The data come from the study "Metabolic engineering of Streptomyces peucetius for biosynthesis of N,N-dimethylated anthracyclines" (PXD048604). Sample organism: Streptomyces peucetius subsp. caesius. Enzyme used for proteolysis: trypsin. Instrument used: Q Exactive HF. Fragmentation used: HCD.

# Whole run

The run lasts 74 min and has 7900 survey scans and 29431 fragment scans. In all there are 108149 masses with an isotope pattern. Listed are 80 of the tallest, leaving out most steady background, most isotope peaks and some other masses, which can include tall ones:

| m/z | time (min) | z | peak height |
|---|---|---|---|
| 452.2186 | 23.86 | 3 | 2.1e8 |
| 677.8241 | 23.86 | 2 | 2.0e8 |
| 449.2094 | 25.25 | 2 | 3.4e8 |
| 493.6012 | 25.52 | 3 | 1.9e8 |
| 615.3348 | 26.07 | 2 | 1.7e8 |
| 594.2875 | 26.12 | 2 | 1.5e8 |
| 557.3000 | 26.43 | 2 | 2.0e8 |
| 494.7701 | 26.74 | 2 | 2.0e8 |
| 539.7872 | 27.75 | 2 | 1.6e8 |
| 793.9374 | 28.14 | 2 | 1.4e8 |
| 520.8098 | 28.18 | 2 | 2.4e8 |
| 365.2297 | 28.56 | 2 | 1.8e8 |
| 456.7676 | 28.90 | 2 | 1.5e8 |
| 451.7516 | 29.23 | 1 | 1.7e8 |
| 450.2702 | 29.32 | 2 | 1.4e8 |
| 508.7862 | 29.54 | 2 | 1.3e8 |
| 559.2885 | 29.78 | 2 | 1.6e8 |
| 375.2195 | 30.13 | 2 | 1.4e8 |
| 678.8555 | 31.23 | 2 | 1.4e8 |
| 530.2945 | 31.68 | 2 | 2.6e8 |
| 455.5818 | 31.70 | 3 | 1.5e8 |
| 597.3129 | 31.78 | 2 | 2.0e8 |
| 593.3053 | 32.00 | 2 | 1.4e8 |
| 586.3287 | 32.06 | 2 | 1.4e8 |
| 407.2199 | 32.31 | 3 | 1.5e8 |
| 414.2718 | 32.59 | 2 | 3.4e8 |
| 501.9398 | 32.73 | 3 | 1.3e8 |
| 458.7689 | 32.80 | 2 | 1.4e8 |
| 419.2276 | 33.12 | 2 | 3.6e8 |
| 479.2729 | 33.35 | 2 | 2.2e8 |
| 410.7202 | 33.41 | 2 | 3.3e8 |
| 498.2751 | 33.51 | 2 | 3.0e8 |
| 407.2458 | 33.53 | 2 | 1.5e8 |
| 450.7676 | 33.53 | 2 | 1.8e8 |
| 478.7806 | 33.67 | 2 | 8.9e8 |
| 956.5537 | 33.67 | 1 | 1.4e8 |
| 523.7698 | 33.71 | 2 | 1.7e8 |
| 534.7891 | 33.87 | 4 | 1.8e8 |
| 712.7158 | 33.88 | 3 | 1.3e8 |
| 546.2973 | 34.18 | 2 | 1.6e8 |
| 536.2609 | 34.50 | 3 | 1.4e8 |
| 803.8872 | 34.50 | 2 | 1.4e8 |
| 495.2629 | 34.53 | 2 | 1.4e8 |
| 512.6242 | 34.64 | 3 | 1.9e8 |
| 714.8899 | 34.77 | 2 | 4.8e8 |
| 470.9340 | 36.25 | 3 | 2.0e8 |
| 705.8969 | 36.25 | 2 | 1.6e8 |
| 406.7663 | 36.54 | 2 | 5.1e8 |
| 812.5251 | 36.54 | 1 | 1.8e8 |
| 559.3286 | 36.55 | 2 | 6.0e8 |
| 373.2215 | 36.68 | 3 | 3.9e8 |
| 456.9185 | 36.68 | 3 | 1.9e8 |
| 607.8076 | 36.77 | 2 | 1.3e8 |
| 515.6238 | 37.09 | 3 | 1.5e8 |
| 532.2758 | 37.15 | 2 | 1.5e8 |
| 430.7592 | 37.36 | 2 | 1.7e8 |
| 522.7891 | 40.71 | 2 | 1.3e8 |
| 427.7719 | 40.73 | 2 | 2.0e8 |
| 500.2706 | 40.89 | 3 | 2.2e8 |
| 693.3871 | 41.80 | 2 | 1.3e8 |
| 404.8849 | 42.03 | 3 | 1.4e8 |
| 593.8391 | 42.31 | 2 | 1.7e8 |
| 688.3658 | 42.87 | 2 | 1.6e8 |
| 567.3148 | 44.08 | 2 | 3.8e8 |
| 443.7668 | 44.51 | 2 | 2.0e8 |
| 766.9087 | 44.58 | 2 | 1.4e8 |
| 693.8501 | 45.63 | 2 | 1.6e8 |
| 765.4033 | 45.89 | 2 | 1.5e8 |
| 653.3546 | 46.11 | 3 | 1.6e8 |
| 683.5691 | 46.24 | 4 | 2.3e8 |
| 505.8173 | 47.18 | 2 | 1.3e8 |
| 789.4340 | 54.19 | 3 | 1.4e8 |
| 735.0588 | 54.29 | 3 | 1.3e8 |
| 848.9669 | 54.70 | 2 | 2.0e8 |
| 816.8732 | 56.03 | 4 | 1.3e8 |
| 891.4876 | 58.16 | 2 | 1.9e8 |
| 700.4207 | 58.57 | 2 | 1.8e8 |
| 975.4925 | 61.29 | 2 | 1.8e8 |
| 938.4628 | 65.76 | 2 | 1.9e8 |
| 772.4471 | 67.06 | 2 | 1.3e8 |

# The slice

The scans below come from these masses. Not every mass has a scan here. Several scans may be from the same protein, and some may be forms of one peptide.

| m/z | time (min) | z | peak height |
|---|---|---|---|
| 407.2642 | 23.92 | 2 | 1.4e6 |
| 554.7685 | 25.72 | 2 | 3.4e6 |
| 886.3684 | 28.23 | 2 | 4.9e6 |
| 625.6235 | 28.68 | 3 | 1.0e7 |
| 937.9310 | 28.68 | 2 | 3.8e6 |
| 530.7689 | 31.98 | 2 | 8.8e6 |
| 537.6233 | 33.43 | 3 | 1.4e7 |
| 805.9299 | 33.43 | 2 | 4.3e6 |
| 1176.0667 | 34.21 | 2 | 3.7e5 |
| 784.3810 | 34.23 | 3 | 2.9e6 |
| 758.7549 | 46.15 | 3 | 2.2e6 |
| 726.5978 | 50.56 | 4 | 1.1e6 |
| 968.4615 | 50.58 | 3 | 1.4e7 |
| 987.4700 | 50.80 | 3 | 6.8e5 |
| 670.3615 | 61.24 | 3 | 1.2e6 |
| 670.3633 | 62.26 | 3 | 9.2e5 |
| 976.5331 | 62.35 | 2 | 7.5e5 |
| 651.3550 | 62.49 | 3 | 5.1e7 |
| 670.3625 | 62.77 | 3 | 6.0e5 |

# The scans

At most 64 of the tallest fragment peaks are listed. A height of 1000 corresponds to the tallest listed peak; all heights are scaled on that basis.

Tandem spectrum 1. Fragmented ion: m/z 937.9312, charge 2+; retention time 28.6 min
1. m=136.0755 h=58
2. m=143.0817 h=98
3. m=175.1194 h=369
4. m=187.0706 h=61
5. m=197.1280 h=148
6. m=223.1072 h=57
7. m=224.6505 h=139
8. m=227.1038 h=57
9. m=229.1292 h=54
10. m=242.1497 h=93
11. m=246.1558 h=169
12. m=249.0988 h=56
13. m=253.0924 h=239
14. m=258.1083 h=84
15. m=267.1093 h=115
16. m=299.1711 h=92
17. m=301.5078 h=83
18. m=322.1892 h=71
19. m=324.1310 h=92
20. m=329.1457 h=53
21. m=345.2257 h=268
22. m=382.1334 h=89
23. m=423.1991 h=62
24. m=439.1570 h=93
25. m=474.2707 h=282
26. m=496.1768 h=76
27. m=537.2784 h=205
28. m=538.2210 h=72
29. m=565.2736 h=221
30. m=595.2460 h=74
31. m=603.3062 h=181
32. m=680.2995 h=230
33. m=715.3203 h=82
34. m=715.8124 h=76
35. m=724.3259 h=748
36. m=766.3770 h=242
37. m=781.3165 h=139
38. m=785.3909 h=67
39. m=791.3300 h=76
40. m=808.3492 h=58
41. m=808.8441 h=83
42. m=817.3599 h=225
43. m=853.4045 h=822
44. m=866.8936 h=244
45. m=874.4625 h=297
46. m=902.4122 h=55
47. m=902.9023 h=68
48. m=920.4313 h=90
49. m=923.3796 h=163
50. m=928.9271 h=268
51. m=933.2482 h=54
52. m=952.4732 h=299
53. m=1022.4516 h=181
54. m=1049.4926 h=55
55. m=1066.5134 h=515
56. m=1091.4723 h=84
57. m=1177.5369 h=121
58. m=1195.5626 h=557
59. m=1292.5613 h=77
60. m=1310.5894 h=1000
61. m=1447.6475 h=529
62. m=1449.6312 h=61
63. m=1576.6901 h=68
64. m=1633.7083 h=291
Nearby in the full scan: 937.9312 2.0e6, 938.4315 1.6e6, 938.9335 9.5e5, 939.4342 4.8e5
Candidate peptides:
  AAVGEHDENVSYEEVAR, 0.99
From: Phosphoribosylaminoimidazole-succinocarboxamide synthase (purC, A0ABY6I7Y2)
Annotation:
immonium Y: 136.0755
b2: 143.0817
y1: 175.1194
int. GE: 187.0706
y2-NH3: 229.1292
b3: 242.1497
y2: 246.1558
int. EH-H2O: 249.0988
int. HD: 253.0924
int. EH: 267.1093
b4: 299.1711
int. GEH: 324.1310
y3: 345.2257
int. EHD: 382.1334
int. VGEH: 423.1991
int. GEHD: 439.1570
y4: 474.2707
int. HDEN: 496.1768
a6: 537.2784
b6: 565.2736
y5: 603.3062
b7: 680.2995
y12-H2O++: 715.3203
y12-NH3++: 715.8124
y12++: 724.3259
y6: 766.3770
b8-H2O: 791.3300
y14-H2O++: 808.3492
y14-NH3++: 808.8441
y14++: 817.3599
y7: 853.4045
y15++: 866.8936
y16++: 902.4122
b9: 923.3796
parent-H2O++: 928.9271
y8: 952.4732
b10: 1022.4516
y9-NH3: 1049.4926
y9: 1066.5134
b11-H2O: 1091.4723
y10-H2O: 1177.5369
y10: 1195.5626
y11: 1310.5894
y12: 1447.6475
y13: 1576.6901
y14: 1633.7083

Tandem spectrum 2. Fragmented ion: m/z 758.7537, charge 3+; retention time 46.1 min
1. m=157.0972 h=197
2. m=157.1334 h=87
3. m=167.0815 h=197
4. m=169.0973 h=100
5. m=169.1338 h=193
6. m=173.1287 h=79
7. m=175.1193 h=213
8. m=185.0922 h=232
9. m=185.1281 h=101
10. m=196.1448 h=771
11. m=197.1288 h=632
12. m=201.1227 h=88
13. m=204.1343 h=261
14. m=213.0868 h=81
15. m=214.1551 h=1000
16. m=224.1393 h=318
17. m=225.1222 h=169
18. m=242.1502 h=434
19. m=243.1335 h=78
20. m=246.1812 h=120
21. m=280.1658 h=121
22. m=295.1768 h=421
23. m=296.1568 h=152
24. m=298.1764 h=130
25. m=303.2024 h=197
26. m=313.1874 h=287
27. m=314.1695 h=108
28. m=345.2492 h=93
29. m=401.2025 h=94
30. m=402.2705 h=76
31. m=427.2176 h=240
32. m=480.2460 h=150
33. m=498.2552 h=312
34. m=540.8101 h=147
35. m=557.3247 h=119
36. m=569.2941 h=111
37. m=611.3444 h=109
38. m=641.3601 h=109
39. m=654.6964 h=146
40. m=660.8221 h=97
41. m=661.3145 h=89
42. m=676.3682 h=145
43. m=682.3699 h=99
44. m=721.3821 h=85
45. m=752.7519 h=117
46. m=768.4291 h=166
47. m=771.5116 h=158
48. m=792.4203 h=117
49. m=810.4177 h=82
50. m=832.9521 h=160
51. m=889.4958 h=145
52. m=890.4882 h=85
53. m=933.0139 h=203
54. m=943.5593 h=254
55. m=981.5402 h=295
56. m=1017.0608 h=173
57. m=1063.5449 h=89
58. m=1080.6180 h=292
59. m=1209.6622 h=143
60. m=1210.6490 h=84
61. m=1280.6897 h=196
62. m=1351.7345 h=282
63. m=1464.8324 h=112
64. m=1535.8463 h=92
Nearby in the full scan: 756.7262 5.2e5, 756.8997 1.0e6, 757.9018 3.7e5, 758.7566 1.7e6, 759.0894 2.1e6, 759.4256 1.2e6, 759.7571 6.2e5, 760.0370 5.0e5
Candidate peptides:
  QIAPSLEAIASEYGDKIEIVK, 0.90
Annotation:
a2: 214.1551
b2-H2O: 224.1393
b2: 242.1502
y2: 246.1812
b3-H2O: 295.1768
b3: 313.1874
b5-NH3: 480.2460
int. PSLEAI: 611.3444
y18+++: 654.6964
y12++: 676.3682
parent-H2O+++: 752.7519
y14++: 768.4291
y15++: 832.9521
y16++: 889.4958
y17++: 933.0139
y18++: 981.5402
y19++: 1017.0608
b12: 1210.6490
y11: 1280.6897
y12: 1351.7345
y13: 1464.8324
y14: 1535.8463

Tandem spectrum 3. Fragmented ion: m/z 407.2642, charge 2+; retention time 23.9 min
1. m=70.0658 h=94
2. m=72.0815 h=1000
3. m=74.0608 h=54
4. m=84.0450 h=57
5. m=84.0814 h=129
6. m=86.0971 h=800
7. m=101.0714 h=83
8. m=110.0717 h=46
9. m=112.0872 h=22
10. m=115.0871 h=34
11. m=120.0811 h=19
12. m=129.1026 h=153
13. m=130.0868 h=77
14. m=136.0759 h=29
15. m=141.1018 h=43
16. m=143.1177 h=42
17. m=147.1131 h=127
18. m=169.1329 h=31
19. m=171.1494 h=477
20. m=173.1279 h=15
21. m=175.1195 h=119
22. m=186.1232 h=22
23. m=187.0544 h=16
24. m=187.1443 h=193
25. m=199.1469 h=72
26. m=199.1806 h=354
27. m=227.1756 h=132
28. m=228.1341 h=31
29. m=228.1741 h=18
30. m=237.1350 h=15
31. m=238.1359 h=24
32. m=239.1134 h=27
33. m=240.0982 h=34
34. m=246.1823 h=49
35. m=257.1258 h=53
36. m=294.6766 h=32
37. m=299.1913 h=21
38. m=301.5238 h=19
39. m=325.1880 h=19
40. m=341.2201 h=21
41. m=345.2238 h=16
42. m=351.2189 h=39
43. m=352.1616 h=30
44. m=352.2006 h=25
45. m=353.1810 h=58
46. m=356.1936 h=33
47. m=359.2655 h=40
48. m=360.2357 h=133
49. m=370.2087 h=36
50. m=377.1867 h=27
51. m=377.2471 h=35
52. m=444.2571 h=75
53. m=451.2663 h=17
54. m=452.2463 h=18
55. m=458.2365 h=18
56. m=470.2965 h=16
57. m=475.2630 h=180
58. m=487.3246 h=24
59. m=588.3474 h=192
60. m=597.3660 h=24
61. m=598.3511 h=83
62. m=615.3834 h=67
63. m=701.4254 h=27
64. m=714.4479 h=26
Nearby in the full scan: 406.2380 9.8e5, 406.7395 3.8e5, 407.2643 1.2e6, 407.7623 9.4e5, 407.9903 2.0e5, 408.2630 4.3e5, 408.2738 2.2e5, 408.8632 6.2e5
Candidate peptides:
  VVQQIVK, 0.99
Annotation:
immonium V: 72.0815
immonium Q-NH3: 84.0450
immonium K-NH3: 84.0814
immonium L/I: 86.0971
immonium Q: 101.0714
y1-H2O: 129.1026
y1-NH3: 130.0868
y1: 147.1131
a2: 171.1494
b2: 199.1469
int. VQ: 228.1341
y2: 246.1823
int. QQ: 257.1258
int. QIV: 341.2201
int. VQQ: 356.1936
y3: 359.2655
int. QQI: 370.2087
y4-NH3: 470.2965
y4: 487.3246
y5-NH3: 598.3511
y5: 615.3834
y6: 714.4479

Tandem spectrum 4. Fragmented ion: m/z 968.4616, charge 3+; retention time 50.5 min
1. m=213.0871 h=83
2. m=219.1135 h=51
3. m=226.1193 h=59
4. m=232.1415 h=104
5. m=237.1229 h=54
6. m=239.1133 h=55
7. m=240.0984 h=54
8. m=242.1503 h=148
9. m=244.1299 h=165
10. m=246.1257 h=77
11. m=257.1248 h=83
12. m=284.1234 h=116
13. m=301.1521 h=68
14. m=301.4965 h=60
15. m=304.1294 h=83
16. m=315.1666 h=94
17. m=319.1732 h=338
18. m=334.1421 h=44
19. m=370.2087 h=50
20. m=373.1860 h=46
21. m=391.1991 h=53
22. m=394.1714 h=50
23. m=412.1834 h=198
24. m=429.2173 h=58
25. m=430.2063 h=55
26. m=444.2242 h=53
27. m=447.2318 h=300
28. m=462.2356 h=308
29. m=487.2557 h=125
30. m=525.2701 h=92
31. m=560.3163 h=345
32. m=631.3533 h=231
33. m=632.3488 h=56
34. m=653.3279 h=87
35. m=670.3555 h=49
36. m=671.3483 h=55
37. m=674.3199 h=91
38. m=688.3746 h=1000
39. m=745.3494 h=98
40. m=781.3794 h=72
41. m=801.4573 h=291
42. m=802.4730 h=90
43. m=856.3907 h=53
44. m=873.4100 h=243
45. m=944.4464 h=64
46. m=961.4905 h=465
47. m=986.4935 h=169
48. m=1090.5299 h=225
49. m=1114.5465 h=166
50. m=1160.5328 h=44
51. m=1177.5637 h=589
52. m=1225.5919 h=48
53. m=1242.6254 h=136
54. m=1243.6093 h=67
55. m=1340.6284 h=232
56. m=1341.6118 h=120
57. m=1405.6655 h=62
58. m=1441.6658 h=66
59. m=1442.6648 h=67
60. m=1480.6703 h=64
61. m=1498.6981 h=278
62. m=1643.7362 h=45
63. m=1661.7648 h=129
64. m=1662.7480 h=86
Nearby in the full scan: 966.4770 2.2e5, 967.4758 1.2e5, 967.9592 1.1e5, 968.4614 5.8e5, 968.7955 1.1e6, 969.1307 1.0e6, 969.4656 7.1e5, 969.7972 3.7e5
Candidate peptides:
  KDFAPDAQLQQYGTYSEC[+57.0215]LGALQSGR, 0.99
Annotation:
int. PD: 213.0871
int. FA: 219.1135
b2-H2O: 226.1193
y2: 232.1415
int. QL: 242.1503
b2: 244.1299
int. QQ: 257.1248
int. APD: 284.1234
y3: 319.1732
int. DFA: 334.1421
int. QLQ: 370.2087
b3: 391.1991
int. PDAQ: 412.1834
y4-H2O: 429.2173
y4-NH3: 430.2063
b4-H2O: 444.2242
y4: 447.2318
b4: 462.2356
int. PDAQL: 525.2701
y5: 560.3163
y6: 631.3533
int. PDAQLQ: 653.3279
y7-H2O: 670.3555
y7-NH3: 671.3483
b6: 674.3199
y7: 688.3746
b7: 745.3494
y8: 801.4573
b8-NH3: 856.3907
b8: 873.4100
y9: 961.4905
b9: 986.4935
y10: 1090.5299
b10: 1114.5465
y11-NH3: 1160.5328
y11: 1177.5637
b11-NH3: 1225.5919
b11: 1242.6254
y12: 1340.6284
b12: 1405.6655
y13: 1441.6658
y13 iso1: 1442.6648
y14-H2O: 1480.6703
y14: 1498.6981
y15-H2O: 1643.7362
y15: 1661.7648

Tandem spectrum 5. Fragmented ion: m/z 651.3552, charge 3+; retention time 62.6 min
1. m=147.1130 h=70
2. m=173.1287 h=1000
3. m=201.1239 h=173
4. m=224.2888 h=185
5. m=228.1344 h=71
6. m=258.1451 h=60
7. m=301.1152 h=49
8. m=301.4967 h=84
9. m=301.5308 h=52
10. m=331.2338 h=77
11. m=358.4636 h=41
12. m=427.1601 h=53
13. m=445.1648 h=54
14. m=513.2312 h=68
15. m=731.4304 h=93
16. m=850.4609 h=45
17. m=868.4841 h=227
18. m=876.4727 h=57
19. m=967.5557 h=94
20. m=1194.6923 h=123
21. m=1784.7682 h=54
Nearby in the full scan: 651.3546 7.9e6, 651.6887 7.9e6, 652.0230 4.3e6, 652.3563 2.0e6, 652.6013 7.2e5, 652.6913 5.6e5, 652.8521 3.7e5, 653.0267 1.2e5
Candidate peptides:
  SLGSDNAINIVHATVEALK, 0.90
Annotation:
y1: 147.1130
a2: 173.1287
b2: 201.1239
int. IN: 228.1344
b3: 258.1451
int. DNA: 301.1152
y3: 331.2338
y7: 731.4304
y8: 868.4841
y17++: 876.4727
y9: 967.5557
y11: 1194.6923

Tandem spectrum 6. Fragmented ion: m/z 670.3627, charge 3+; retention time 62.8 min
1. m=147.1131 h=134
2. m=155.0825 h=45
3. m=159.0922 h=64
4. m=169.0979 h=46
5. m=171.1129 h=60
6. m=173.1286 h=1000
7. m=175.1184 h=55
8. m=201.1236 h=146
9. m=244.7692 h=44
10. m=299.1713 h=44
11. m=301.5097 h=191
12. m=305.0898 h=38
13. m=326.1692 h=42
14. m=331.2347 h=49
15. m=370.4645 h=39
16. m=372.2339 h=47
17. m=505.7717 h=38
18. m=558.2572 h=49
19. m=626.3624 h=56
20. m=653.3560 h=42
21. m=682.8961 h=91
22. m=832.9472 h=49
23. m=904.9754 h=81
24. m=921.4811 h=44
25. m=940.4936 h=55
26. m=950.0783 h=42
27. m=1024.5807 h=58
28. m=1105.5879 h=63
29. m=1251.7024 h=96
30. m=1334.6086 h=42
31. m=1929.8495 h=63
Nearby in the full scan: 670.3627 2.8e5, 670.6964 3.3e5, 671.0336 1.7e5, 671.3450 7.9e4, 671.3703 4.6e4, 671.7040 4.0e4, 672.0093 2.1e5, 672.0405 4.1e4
Candidate peptides:
  SLGSDNAINIVH[+57.0215]ATVEALK, 0.30
  SLGSDNAINIVHATVE[+57.0215]ALK, 0.10
These differ only in where the modification sits.
Annotation, assuming the first:
y1: 147.1131
int. LG: 171.1129
a2: 173.1286
b2: 201.1236
int. NAI: 299.1713
y3: 331.2347
y11++: 626.3624
y12++: 682.8961
y15++: 832.9472
y17++: 904.9754
y9: 1024.5807
y11: 1251.7024

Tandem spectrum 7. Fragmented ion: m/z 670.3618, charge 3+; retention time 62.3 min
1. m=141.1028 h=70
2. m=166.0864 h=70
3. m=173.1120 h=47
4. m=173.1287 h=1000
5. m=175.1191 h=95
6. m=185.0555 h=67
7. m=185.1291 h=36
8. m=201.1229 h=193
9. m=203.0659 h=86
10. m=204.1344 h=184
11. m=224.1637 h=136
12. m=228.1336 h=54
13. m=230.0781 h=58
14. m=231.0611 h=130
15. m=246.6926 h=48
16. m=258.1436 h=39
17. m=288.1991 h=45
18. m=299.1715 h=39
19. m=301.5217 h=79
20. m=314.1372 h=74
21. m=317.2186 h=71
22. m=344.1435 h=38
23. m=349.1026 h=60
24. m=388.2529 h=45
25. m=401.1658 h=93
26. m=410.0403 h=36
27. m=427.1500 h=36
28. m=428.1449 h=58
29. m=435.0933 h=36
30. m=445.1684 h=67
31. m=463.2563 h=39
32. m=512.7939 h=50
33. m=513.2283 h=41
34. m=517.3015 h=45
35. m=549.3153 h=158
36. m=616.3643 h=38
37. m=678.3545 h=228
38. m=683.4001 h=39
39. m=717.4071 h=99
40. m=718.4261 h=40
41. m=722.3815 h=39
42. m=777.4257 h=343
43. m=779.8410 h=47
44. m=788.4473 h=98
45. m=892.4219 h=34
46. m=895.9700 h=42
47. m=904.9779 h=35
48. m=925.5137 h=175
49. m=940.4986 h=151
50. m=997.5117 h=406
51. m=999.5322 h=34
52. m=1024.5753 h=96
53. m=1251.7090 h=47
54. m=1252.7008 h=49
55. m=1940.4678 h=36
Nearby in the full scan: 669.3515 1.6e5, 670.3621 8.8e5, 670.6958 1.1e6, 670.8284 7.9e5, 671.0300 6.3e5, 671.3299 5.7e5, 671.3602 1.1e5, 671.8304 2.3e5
Candidate peptides: unknown

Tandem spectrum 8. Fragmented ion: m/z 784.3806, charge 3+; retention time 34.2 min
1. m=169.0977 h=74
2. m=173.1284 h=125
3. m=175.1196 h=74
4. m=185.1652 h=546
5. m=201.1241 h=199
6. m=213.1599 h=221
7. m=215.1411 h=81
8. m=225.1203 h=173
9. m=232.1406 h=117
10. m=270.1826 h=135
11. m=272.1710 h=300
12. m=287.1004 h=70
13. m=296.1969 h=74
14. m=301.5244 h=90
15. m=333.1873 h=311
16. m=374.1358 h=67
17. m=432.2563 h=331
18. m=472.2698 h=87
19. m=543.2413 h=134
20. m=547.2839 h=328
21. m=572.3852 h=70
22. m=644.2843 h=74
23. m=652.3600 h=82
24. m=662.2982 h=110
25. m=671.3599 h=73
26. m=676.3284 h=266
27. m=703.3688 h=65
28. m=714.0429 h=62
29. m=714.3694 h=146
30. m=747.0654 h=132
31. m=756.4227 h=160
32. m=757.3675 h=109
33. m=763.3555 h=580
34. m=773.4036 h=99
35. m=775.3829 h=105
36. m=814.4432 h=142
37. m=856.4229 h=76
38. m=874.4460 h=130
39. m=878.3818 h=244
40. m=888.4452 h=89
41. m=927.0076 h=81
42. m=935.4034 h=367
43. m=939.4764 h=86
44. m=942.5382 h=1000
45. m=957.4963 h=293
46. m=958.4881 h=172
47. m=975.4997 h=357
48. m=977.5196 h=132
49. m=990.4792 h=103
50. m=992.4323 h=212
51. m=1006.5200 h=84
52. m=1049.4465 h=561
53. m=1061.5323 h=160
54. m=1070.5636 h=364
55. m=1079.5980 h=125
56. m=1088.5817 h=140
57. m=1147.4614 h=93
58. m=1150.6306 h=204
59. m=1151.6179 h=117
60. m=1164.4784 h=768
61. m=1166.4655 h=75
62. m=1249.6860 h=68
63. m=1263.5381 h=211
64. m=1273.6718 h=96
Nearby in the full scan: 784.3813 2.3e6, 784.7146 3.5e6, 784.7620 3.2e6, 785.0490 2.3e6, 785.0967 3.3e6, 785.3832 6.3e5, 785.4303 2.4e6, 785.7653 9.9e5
Candidate peptides:
  VTITKDDTTIVDGGGN[+0.9840]SEDVTGR, 0.99
Annotation:
a2: 173.1284
y1: 175.1196
int. IV-CO: 185.1652
b2: 201.1241
int. IV: 213.1599
int. TI: 215.1411
y2: 232.1406
int. DGGG: 287.1004
b3-H2O: 296.1969
y3: 333.1873
y4: 432.2563
y5: 547.2839
b13-H2O++: 671.3599
y6: 676.3284
y7: 763.3555
b7: 773.4036
b8: 874.4460
y8: 878.3818
y9: 935.4034
b9-H2O: 957.4963
b9-NH3: 958.4881
b9: 975.4997
y10: 992.4323
y11: 1049.4465
b10-H2O: 1070.5636
b10: 1088.5817
y12-NH3: 1147.4614
y12: 1164.4784
y13: 1263.5381

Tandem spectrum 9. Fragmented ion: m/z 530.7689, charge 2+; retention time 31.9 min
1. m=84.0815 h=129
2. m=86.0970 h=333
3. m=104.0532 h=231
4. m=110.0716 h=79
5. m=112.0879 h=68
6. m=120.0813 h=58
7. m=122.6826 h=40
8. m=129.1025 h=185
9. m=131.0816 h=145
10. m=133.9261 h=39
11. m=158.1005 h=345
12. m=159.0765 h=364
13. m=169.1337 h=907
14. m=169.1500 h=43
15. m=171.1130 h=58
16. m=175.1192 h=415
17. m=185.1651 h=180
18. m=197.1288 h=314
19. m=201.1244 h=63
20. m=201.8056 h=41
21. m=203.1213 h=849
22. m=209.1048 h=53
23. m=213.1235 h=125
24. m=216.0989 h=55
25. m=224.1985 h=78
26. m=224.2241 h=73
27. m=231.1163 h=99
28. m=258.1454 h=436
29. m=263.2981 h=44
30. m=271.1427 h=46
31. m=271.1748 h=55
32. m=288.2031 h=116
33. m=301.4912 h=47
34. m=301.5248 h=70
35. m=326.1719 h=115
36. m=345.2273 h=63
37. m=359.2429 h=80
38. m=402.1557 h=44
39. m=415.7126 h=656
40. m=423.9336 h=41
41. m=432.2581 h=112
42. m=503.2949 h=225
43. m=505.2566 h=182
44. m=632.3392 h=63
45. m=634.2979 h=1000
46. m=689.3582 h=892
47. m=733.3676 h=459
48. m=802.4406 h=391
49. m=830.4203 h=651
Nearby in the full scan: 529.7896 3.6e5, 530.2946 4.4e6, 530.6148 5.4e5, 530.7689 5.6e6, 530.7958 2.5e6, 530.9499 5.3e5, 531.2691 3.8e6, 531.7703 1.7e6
Candidate peptides:
  MVPVEC[+57.0215]VAR, 0.99
From: Phosphoribosylaminoimidazole-succinocarboxamide synthase (purC, A0ABY6I7Y2)
Annotation:
immonium M: 104.0532
immonium R-NH3: 112.0879
int. VP-CO: 169.1337
int. VA: 171.1130
y1: 175.1192
int. VP: 197.1288
a2: 203.1213
b2: 231.1163
int. PVE: 326.1719
y3: 345.2273
y7++: 415.7126
y4: 505.2566
y5: 634.2979
y6: 733.3676
y7: 830.4203
Probable second peptide in the scan: SAVIGEAGSLR, charge 2, m/z 530.29; its peaks: b2 159.0765, b3 258.1454, y2 288.2031, y4 432.2581, y5 503.2949, y6 632.3392, y7 689.3582, y8 802.4406

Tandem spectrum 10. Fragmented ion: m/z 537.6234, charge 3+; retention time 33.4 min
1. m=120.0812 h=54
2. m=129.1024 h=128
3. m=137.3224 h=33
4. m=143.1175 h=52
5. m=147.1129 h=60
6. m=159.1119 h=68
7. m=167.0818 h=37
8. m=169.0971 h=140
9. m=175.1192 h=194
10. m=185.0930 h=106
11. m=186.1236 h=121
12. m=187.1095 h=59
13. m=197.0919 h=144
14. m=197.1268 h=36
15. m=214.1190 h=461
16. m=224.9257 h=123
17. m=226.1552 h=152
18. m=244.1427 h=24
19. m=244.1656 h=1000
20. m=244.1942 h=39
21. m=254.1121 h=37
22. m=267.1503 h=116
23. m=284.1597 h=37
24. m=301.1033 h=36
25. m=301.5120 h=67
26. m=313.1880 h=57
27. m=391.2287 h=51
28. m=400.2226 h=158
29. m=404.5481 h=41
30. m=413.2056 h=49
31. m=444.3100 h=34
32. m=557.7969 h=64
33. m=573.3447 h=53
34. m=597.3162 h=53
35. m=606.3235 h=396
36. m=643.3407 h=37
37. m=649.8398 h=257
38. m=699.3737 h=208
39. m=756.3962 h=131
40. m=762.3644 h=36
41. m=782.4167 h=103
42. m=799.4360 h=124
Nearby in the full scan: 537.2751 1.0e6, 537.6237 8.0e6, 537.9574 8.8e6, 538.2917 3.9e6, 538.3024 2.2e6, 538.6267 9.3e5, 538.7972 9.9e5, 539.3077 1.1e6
Candidate peptides:
  VNVSPSVEPEELRR, 0.99
Annotation:
int. VS-CO: 159.1119
int. SP-H2O: 167.0818
int. VS-H2O: 169.0971
y1: 175.1192
int. SP: 185.0930
a2: 186.1236
int. VS: 187.1095
b2-NH3: 197.0919
b2: 214.1190
int. VSP: 284.1597
b3: 313.1880
b4: 400.2226
int. PSVE: 413.2056
y9++: 557.7969
y4: 573.3447
y10-H2O++: 597.3162
y10++: 606.3235
y11++: 649.8398
y12++: 699.3737
y13++: 756.3962
y6-NH3: 782.4167
y6: 799.4360

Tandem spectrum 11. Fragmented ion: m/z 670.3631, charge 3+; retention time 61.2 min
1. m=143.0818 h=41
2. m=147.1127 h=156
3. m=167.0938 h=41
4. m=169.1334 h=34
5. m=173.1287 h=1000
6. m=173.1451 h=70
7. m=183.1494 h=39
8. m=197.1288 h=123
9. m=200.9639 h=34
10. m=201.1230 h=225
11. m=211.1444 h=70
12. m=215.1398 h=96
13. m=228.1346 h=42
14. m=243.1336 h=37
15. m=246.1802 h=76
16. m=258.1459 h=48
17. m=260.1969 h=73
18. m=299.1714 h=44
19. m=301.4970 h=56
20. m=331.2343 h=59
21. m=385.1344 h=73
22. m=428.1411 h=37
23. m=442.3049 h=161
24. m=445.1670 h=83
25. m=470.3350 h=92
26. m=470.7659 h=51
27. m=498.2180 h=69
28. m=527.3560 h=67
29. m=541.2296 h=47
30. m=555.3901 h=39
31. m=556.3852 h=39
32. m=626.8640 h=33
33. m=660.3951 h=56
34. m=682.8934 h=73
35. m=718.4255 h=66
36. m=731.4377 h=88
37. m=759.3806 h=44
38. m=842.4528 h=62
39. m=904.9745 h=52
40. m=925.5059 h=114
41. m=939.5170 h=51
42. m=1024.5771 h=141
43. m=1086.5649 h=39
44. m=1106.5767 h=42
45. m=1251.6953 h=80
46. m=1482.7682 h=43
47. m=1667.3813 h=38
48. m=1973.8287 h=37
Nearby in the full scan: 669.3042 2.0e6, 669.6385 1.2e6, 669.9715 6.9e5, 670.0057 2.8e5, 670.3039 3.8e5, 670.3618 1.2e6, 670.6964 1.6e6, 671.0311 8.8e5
Compared with scan 5, the neutral mass is about 57.02 Da heavier. Shared peaks include that scan's b2, b3, y1, y3 and y7. Shifted by that mass, divided by the ion's charge: that scan's y8 to 925.5059, y9 to 1024.5771, y11 to 1251.6953, y17++ to 904.9745.
Candidate peptides:
  SLGSDNAINIVH[+57.0215]ATVEALK, 0.90
Annotation:
y1: 147.1127
a2: 173.1287
b2: 201.1230
int. IN: 228.1346
b3: 258.1459
y2: 260.1969
int. NAI: 299.1714
y3: 331.2343
y6: 660.3951
y12++: 682.8934
y13++: 718.4255
y7: 731.4377
y17++: 904.9745
y8: 925.5059
y9: 1024.5771
y11: 1251.6953

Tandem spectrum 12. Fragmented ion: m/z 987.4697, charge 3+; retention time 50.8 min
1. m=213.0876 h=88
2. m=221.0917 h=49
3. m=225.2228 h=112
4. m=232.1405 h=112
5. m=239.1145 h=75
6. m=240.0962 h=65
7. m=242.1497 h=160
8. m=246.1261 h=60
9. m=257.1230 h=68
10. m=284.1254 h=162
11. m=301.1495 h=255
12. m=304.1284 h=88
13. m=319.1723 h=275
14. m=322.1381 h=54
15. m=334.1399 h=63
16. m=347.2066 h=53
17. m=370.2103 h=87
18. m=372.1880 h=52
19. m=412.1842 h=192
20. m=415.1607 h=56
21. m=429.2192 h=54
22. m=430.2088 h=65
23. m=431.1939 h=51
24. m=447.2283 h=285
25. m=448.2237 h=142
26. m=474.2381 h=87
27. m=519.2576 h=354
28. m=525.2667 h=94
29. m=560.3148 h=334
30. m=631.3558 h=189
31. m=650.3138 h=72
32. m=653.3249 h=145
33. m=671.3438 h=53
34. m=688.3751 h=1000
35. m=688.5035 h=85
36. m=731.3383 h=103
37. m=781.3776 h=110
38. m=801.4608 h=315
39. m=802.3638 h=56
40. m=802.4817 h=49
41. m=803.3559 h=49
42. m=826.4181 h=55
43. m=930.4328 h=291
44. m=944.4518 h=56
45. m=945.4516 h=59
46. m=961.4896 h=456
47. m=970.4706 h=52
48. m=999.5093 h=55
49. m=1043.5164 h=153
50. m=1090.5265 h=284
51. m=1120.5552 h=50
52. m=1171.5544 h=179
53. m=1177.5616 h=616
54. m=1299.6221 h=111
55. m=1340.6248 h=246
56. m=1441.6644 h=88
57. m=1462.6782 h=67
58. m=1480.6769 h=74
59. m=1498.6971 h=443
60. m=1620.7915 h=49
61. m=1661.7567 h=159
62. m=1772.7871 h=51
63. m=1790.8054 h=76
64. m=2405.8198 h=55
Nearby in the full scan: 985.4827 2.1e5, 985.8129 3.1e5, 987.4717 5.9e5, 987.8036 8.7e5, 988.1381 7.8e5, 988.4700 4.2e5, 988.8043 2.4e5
Compared with scan 4, the neutral mass is about 57.02 Da heavier. Shared peaks include scan 4's y8, y9, y10, y11, y12, y13, y14 and y15. Shifted by that mass: that scan's b2 to 301.1495, b3 to 448.2237, b4 to 519.2576, b6 to 731.3383, b7 to 802.3638.
Candidate peptides:
  [+57.0215]-KDFAPDAQLQQYGTYSEC[+57.0215]LGALQSGR, 0.70
Annotation:
int. PD: 213.0876
int. YG: 221.0917
y2: 232.1405
int. QL: 242.1497
int. QQ: 257.1230
b2-NH3: 284.1254
b2: 301.1495
int. YGT-H2O: 304.1284
y3: 319.1723
int. YGT: 322.1381
int. DFA: 334.1399
int. QLQ: 370.2103
int. PDAQ: 412.1842
y4-H2O: 429.2192
b3-H2O: 430.2088
b3-NH3: 431.1939
y4: 447.2283
b3: 448.2237
b4: 519.2576
int. PDAQL: 525.2667
y5: 560.3148
y6: 631.3558
b11++: 650.3138
int. PDAQLQ: 653.3249
y7-NH3: 671.3438
y7: 688.3751
b6: 731.3383
y8: 801.4608
b7: 802.3638
b8: 930.4328
y9-NH3: 944.4518
y9-NH3 iso1: 945.4516
y9: 961.4896
b9: 1043.5164
y10: 1090.5265
b10: 1171.5544
y11: 1177.5616
b11: 1299.6221
y12: 1340.6248
y13: 1441.6644
b12: 1462.6782
y14-H2O: 1480.6769
y14: 1498.6971
b14: 1620.7915
y15: 1661.7567
y16-NH3: 1772.7871

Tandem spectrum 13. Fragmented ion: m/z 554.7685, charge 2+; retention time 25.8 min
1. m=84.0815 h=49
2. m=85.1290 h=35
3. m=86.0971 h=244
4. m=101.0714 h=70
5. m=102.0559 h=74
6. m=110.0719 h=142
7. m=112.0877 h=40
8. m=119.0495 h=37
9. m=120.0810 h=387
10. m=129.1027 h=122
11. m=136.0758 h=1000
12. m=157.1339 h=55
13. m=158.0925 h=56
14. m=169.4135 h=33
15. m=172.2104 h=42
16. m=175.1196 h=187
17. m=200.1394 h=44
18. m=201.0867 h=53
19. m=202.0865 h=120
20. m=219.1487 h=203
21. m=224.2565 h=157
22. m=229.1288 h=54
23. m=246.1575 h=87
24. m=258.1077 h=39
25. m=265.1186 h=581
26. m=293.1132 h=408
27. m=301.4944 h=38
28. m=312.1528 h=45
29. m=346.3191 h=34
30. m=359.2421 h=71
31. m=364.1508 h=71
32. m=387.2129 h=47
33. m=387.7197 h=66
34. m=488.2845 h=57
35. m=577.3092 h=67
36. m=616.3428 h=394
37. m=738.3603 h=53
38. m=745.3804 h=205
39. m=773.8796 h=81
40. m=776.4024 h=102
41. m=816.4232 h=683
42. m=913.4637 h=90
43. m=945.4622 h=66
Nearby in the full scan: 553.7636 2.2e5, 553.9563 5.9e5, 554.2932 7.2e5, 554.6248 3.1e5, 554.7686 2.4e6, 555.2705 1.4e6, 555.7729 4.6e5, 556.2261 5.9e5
Candidate peptides:
  YEAEGAELAR, 0.99
Annotation:
immonium L/I: 86.0971
immonium E: 102.0559
immonium R-NH3: 112.0877
immonium Y: 136.0758
y1-NH3: 158.0925
y1: 175.1196
int. EA: 201.0867
y2-NH3: 229.1288
y2: 246.1575
int. AEG: 258.1077
a2: 265.1186
b2: 293.1132
y3: 359.2421
b3: 364.1508
y4: 488.2845
y6: 616.3428
y7: 745.3804
y8: 816.4232
y9: 945.4622

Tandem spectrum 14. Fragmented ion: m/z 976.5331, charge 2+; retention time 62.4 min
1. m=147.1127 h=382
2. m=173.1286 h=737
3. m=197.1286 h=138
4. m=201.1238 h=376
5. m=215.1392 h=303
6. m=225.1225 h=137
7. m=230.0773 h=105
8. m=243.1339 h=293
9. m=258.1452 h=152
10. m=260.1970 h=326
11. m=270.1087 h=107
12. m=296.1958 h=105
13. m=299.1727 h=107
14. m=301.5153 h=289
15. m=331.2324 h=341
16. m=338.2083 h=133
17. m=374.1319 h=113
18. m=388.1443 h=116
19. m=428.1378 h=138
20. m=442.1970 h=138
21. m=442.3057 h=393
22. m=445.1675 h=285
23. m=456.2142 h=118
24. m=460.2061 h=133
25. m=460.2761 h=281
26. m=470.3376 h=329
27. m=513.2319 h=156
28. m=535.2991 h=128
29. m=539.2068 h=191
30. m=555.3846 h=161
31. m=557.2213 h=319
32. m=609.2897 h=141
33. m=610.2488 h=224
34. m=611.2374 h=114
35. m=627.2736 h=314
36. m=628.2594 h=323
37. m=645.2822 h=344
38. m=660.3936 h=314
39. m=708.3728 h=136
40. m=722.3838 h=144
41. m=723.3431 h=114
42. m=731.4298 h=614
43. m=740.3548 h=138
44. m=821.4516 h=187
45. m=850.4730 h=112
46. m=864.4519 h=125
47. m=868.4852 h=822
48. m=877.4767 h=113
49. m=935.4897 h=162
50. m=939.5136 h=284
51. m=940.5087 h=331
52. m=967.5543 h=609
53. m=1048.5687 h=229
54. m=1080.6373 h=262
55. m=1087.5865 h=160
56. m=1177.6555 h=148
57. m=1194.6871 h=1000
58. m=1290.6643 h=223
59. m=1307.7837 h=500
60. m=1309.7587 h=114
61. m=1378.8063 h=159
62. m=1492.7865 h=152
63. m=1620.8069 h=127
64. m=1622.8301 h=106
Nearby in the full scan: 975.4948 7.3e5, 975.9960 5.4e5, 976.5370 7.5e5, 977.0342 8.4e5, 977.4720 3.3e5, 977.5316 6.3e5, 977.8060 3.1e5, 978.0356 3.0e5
Same neutral mass as scan 5, at another charge and at about the same time. The peaks in common include scan 5's b2, b3, y1, y3, y7, y8, y9 and y11.
Candidate peptides:
  SLGSDNAINIVHATVEALK, 0.99
Annotation:
y1: 147.1127
a2: 173.1286
b2: 201.1238
int. DN: 230.0773
b3: 258.1452
y2: 260.1970
int. NAI: 299.1727
y3: 331.2324
int. GSDN: 374.1319
int. SDNA: 388.1443
b5-H2O: 442.1970
b5: 460.2061
y4: 460.2761
b6-NH3: 557.2213
b7-H2O: 627.2736
b7-NH3: 628.2594
b7: 645.2822
y6: 660.3936
y7: 731.4298
b8-H2O: 740.3548
y8-H2O: 850.4730
y8: 868.4852
y9: 967.5543
y10: 1080.6373
y11-NH3: 1177.6555
y11: 1194.6871
y12: 1307.7837
y13: 1378.8063
b15: 1492.7865

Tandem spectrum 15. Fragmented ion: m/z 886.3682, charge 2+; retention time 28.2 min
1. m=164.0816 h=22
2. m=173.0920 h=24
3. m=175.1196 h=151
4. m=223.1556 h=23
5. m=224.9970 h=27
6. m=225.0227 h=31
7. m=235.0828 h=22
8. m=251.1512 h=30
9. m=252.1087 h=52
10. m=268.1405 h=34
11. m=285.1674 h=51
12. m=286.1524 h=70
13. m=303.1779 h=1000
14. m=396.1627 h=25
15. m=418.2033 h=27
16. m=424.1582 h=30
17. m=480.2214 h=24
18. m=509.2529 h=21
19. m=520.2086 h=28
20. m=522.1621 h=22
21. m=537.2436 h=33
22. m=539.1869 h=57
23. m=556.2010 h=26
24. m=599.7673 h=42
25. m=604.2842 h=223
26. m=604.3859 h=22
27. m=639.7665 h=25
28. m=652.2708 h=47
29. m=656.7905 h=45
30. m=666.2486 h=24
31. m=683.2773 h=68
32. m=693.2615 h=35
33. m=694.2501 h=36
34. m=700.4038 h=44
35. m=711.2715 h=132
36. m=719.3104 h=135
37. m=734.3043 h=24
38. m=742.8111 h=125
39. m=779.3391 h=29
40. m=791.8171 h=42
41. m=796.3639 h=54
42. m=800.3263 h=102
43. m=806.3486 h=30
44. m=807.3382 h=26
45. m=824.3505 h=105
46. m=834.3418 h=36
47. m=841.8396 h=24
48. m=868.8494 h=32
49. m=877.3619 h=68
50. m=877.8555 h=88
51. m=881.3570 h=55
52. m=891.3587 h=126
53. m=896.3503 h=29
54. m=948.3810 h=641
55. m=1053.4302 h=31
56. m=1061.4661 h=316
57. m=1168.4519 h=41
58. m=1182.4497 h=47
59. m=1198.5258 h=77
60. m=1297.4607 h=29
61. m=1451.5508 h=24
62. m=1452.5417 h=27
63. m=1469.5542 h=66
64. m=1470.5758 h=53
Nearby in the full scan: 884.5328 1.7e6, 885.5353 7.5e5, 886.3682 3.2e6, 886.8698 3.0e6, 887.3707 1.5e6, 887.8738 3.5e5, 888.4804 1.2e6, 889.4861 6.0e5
Candidate peptides: unidentified

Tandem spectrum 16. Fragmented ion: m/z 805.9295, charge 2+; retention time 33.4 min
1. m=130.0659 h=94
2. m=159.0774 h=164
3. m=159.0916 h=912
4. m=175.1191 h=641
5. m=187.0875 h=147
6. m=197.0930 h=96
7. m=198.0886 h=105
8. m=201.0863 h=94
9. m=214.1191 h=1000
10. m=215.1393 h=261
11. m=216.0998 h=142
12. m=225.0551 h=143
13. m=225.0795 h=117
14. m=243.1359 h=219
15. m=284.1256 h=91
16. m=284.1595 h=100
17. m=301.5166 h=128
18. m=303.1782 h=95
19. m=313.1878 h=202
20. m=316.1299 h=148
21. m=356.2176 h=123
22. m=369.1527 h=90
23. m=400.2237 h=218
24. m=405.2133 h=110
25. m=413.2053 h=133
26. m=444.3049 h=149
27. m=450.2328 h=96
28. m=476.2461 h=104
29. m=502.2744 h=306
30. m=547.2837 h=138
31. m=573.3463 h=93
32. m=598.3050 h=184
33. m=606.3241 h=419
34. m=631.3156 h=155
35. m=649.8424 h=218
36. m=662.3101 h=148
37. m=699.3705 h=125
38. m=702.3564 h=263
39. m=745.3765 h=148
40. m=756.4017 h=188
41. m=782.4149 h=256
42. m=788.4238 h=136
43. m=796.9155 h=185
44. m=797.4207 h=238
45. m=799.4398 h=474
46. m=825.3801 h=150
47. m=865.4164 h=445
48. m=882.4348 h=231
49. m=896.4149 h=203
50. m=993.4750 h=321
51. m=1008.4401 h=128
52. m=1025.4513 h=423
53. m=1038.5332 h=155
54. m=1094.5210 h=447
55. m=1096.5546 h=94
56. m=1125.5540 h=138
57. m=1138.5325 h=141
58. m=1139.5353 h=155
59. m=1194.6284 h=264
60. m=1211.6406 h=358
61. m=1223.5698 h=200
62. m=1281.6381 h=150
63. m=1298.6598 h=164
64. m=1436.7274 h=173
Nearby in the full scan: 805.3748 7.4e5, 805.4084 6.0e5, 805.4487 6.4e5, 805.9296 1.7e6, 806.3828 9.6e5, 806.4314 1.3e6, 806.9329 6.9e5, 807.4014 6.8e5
Same neutral mass as scan 10, in a different charge state and at about the same time. The peaks in common include scan 10's b4, y1, y4, y6, y10++, y11++, y12++ and y13++.
Candidate peptides:
  VNVSPSVEPEELRR, 0.99
Annotation:
y1: 175.1191
b2-NH3: 197.0930
b2: 214.1191
int. EL-CO: 215.1393
int. EL: 243.1359
int. VSP: 284.1595
b3: 313.1878
b4: 400.2237
int. PSVE: 413.2053
y3: 444.3049
y4: 573.3463
y10++: 606.3241
y11++: 649.8424
y12++: 699.3705
y13++: 756.4017
y6-NH3: 782.4149
parent-H2O++: 796.9155
parent-NH3++: 797.4207
y6: 799.4398
y9-H2O: 1096.5546
y10-NH3: 1194.6284
y10: 1211.6406
y11-NH3: 1281.6381
y11: 1298.6598
b13: 1436.7274
Probable second peptide in the scan: EAWETQYAEAQQR, charge 2, m/z 805.37; its peaks: b2 201.0863, y2 303.1782, y4 502.2744, y5 631.3156, y6 702.3564, y7 865.4164, y8 993.4750, y9 1094.5210, y10 1223.5698

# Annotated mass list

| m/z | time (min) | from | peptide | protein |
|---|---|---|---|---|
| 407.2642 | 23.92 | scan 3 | VVQQIVK | - |
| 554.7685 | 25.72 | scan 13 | YEAEGAELAR | - |
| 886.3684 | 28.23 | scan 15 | not assigned | - |
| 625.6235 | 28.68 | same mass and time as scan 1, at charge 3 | AAVGEHDENVSYEEVAR | purC |
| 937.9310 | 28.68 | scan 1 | AAVGEHDENVSYEEVAR | purC |
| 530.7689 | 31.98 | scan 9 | MVPVEC[+57.0215]VAR | purC |
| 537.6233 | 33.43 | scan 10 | VNVSPSVEPEELRR | - |
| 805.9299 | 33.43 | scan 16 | VNVSPSVEPEELRR | - |
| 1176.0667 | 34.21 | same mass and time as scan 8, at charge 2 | VTITKDDTTIVDGGGN[+0.9840]SEDVTGR | - |
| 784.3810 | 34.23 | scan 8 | VTITKDDTTIVDGGGN[+0.9840]SEDVTGR | - |
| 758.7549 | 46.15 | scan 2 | QIAPSLEAIASEYGDKIEIVK | - |
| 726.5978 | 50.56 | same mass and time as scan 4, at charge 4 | KDFAPDAQLQQYGTYSEC[+57.0215]LGALQSGR | - |
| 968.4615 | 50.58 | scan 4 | KDFAPDAQLQQYGTYSEC[+57.0215]LGALQSGR | - |
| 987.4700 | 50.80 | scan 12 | [+57.0215]-KDFAPDAQLQQYGTYSEC[+57.0215]LGALQSGR (uncertain) | - |
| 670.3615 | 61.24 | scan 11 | SLGSDNAINIVH[+57.0215]ATVEALK | - |
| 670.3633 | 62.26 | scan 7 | not assigned | - |
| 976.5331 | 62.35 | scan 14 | SLGSDNAINIVHATVEALK | - |
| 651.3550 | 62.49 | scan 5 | SLGSDNAINIVHATVEALK | - |
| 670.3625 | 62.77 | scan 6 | SLGSDNAINIVH[+57.0215]ATVEALK (only a guess) | - |

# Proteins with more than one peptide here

- Scans 1 and 9: 2 peptides of Phosphoribosylaminoimidazole-succinocarboxamide synthase (purC, A0ABY6I7Y2). These scans cover residues 105-113 and 156-172 of its 299 residues.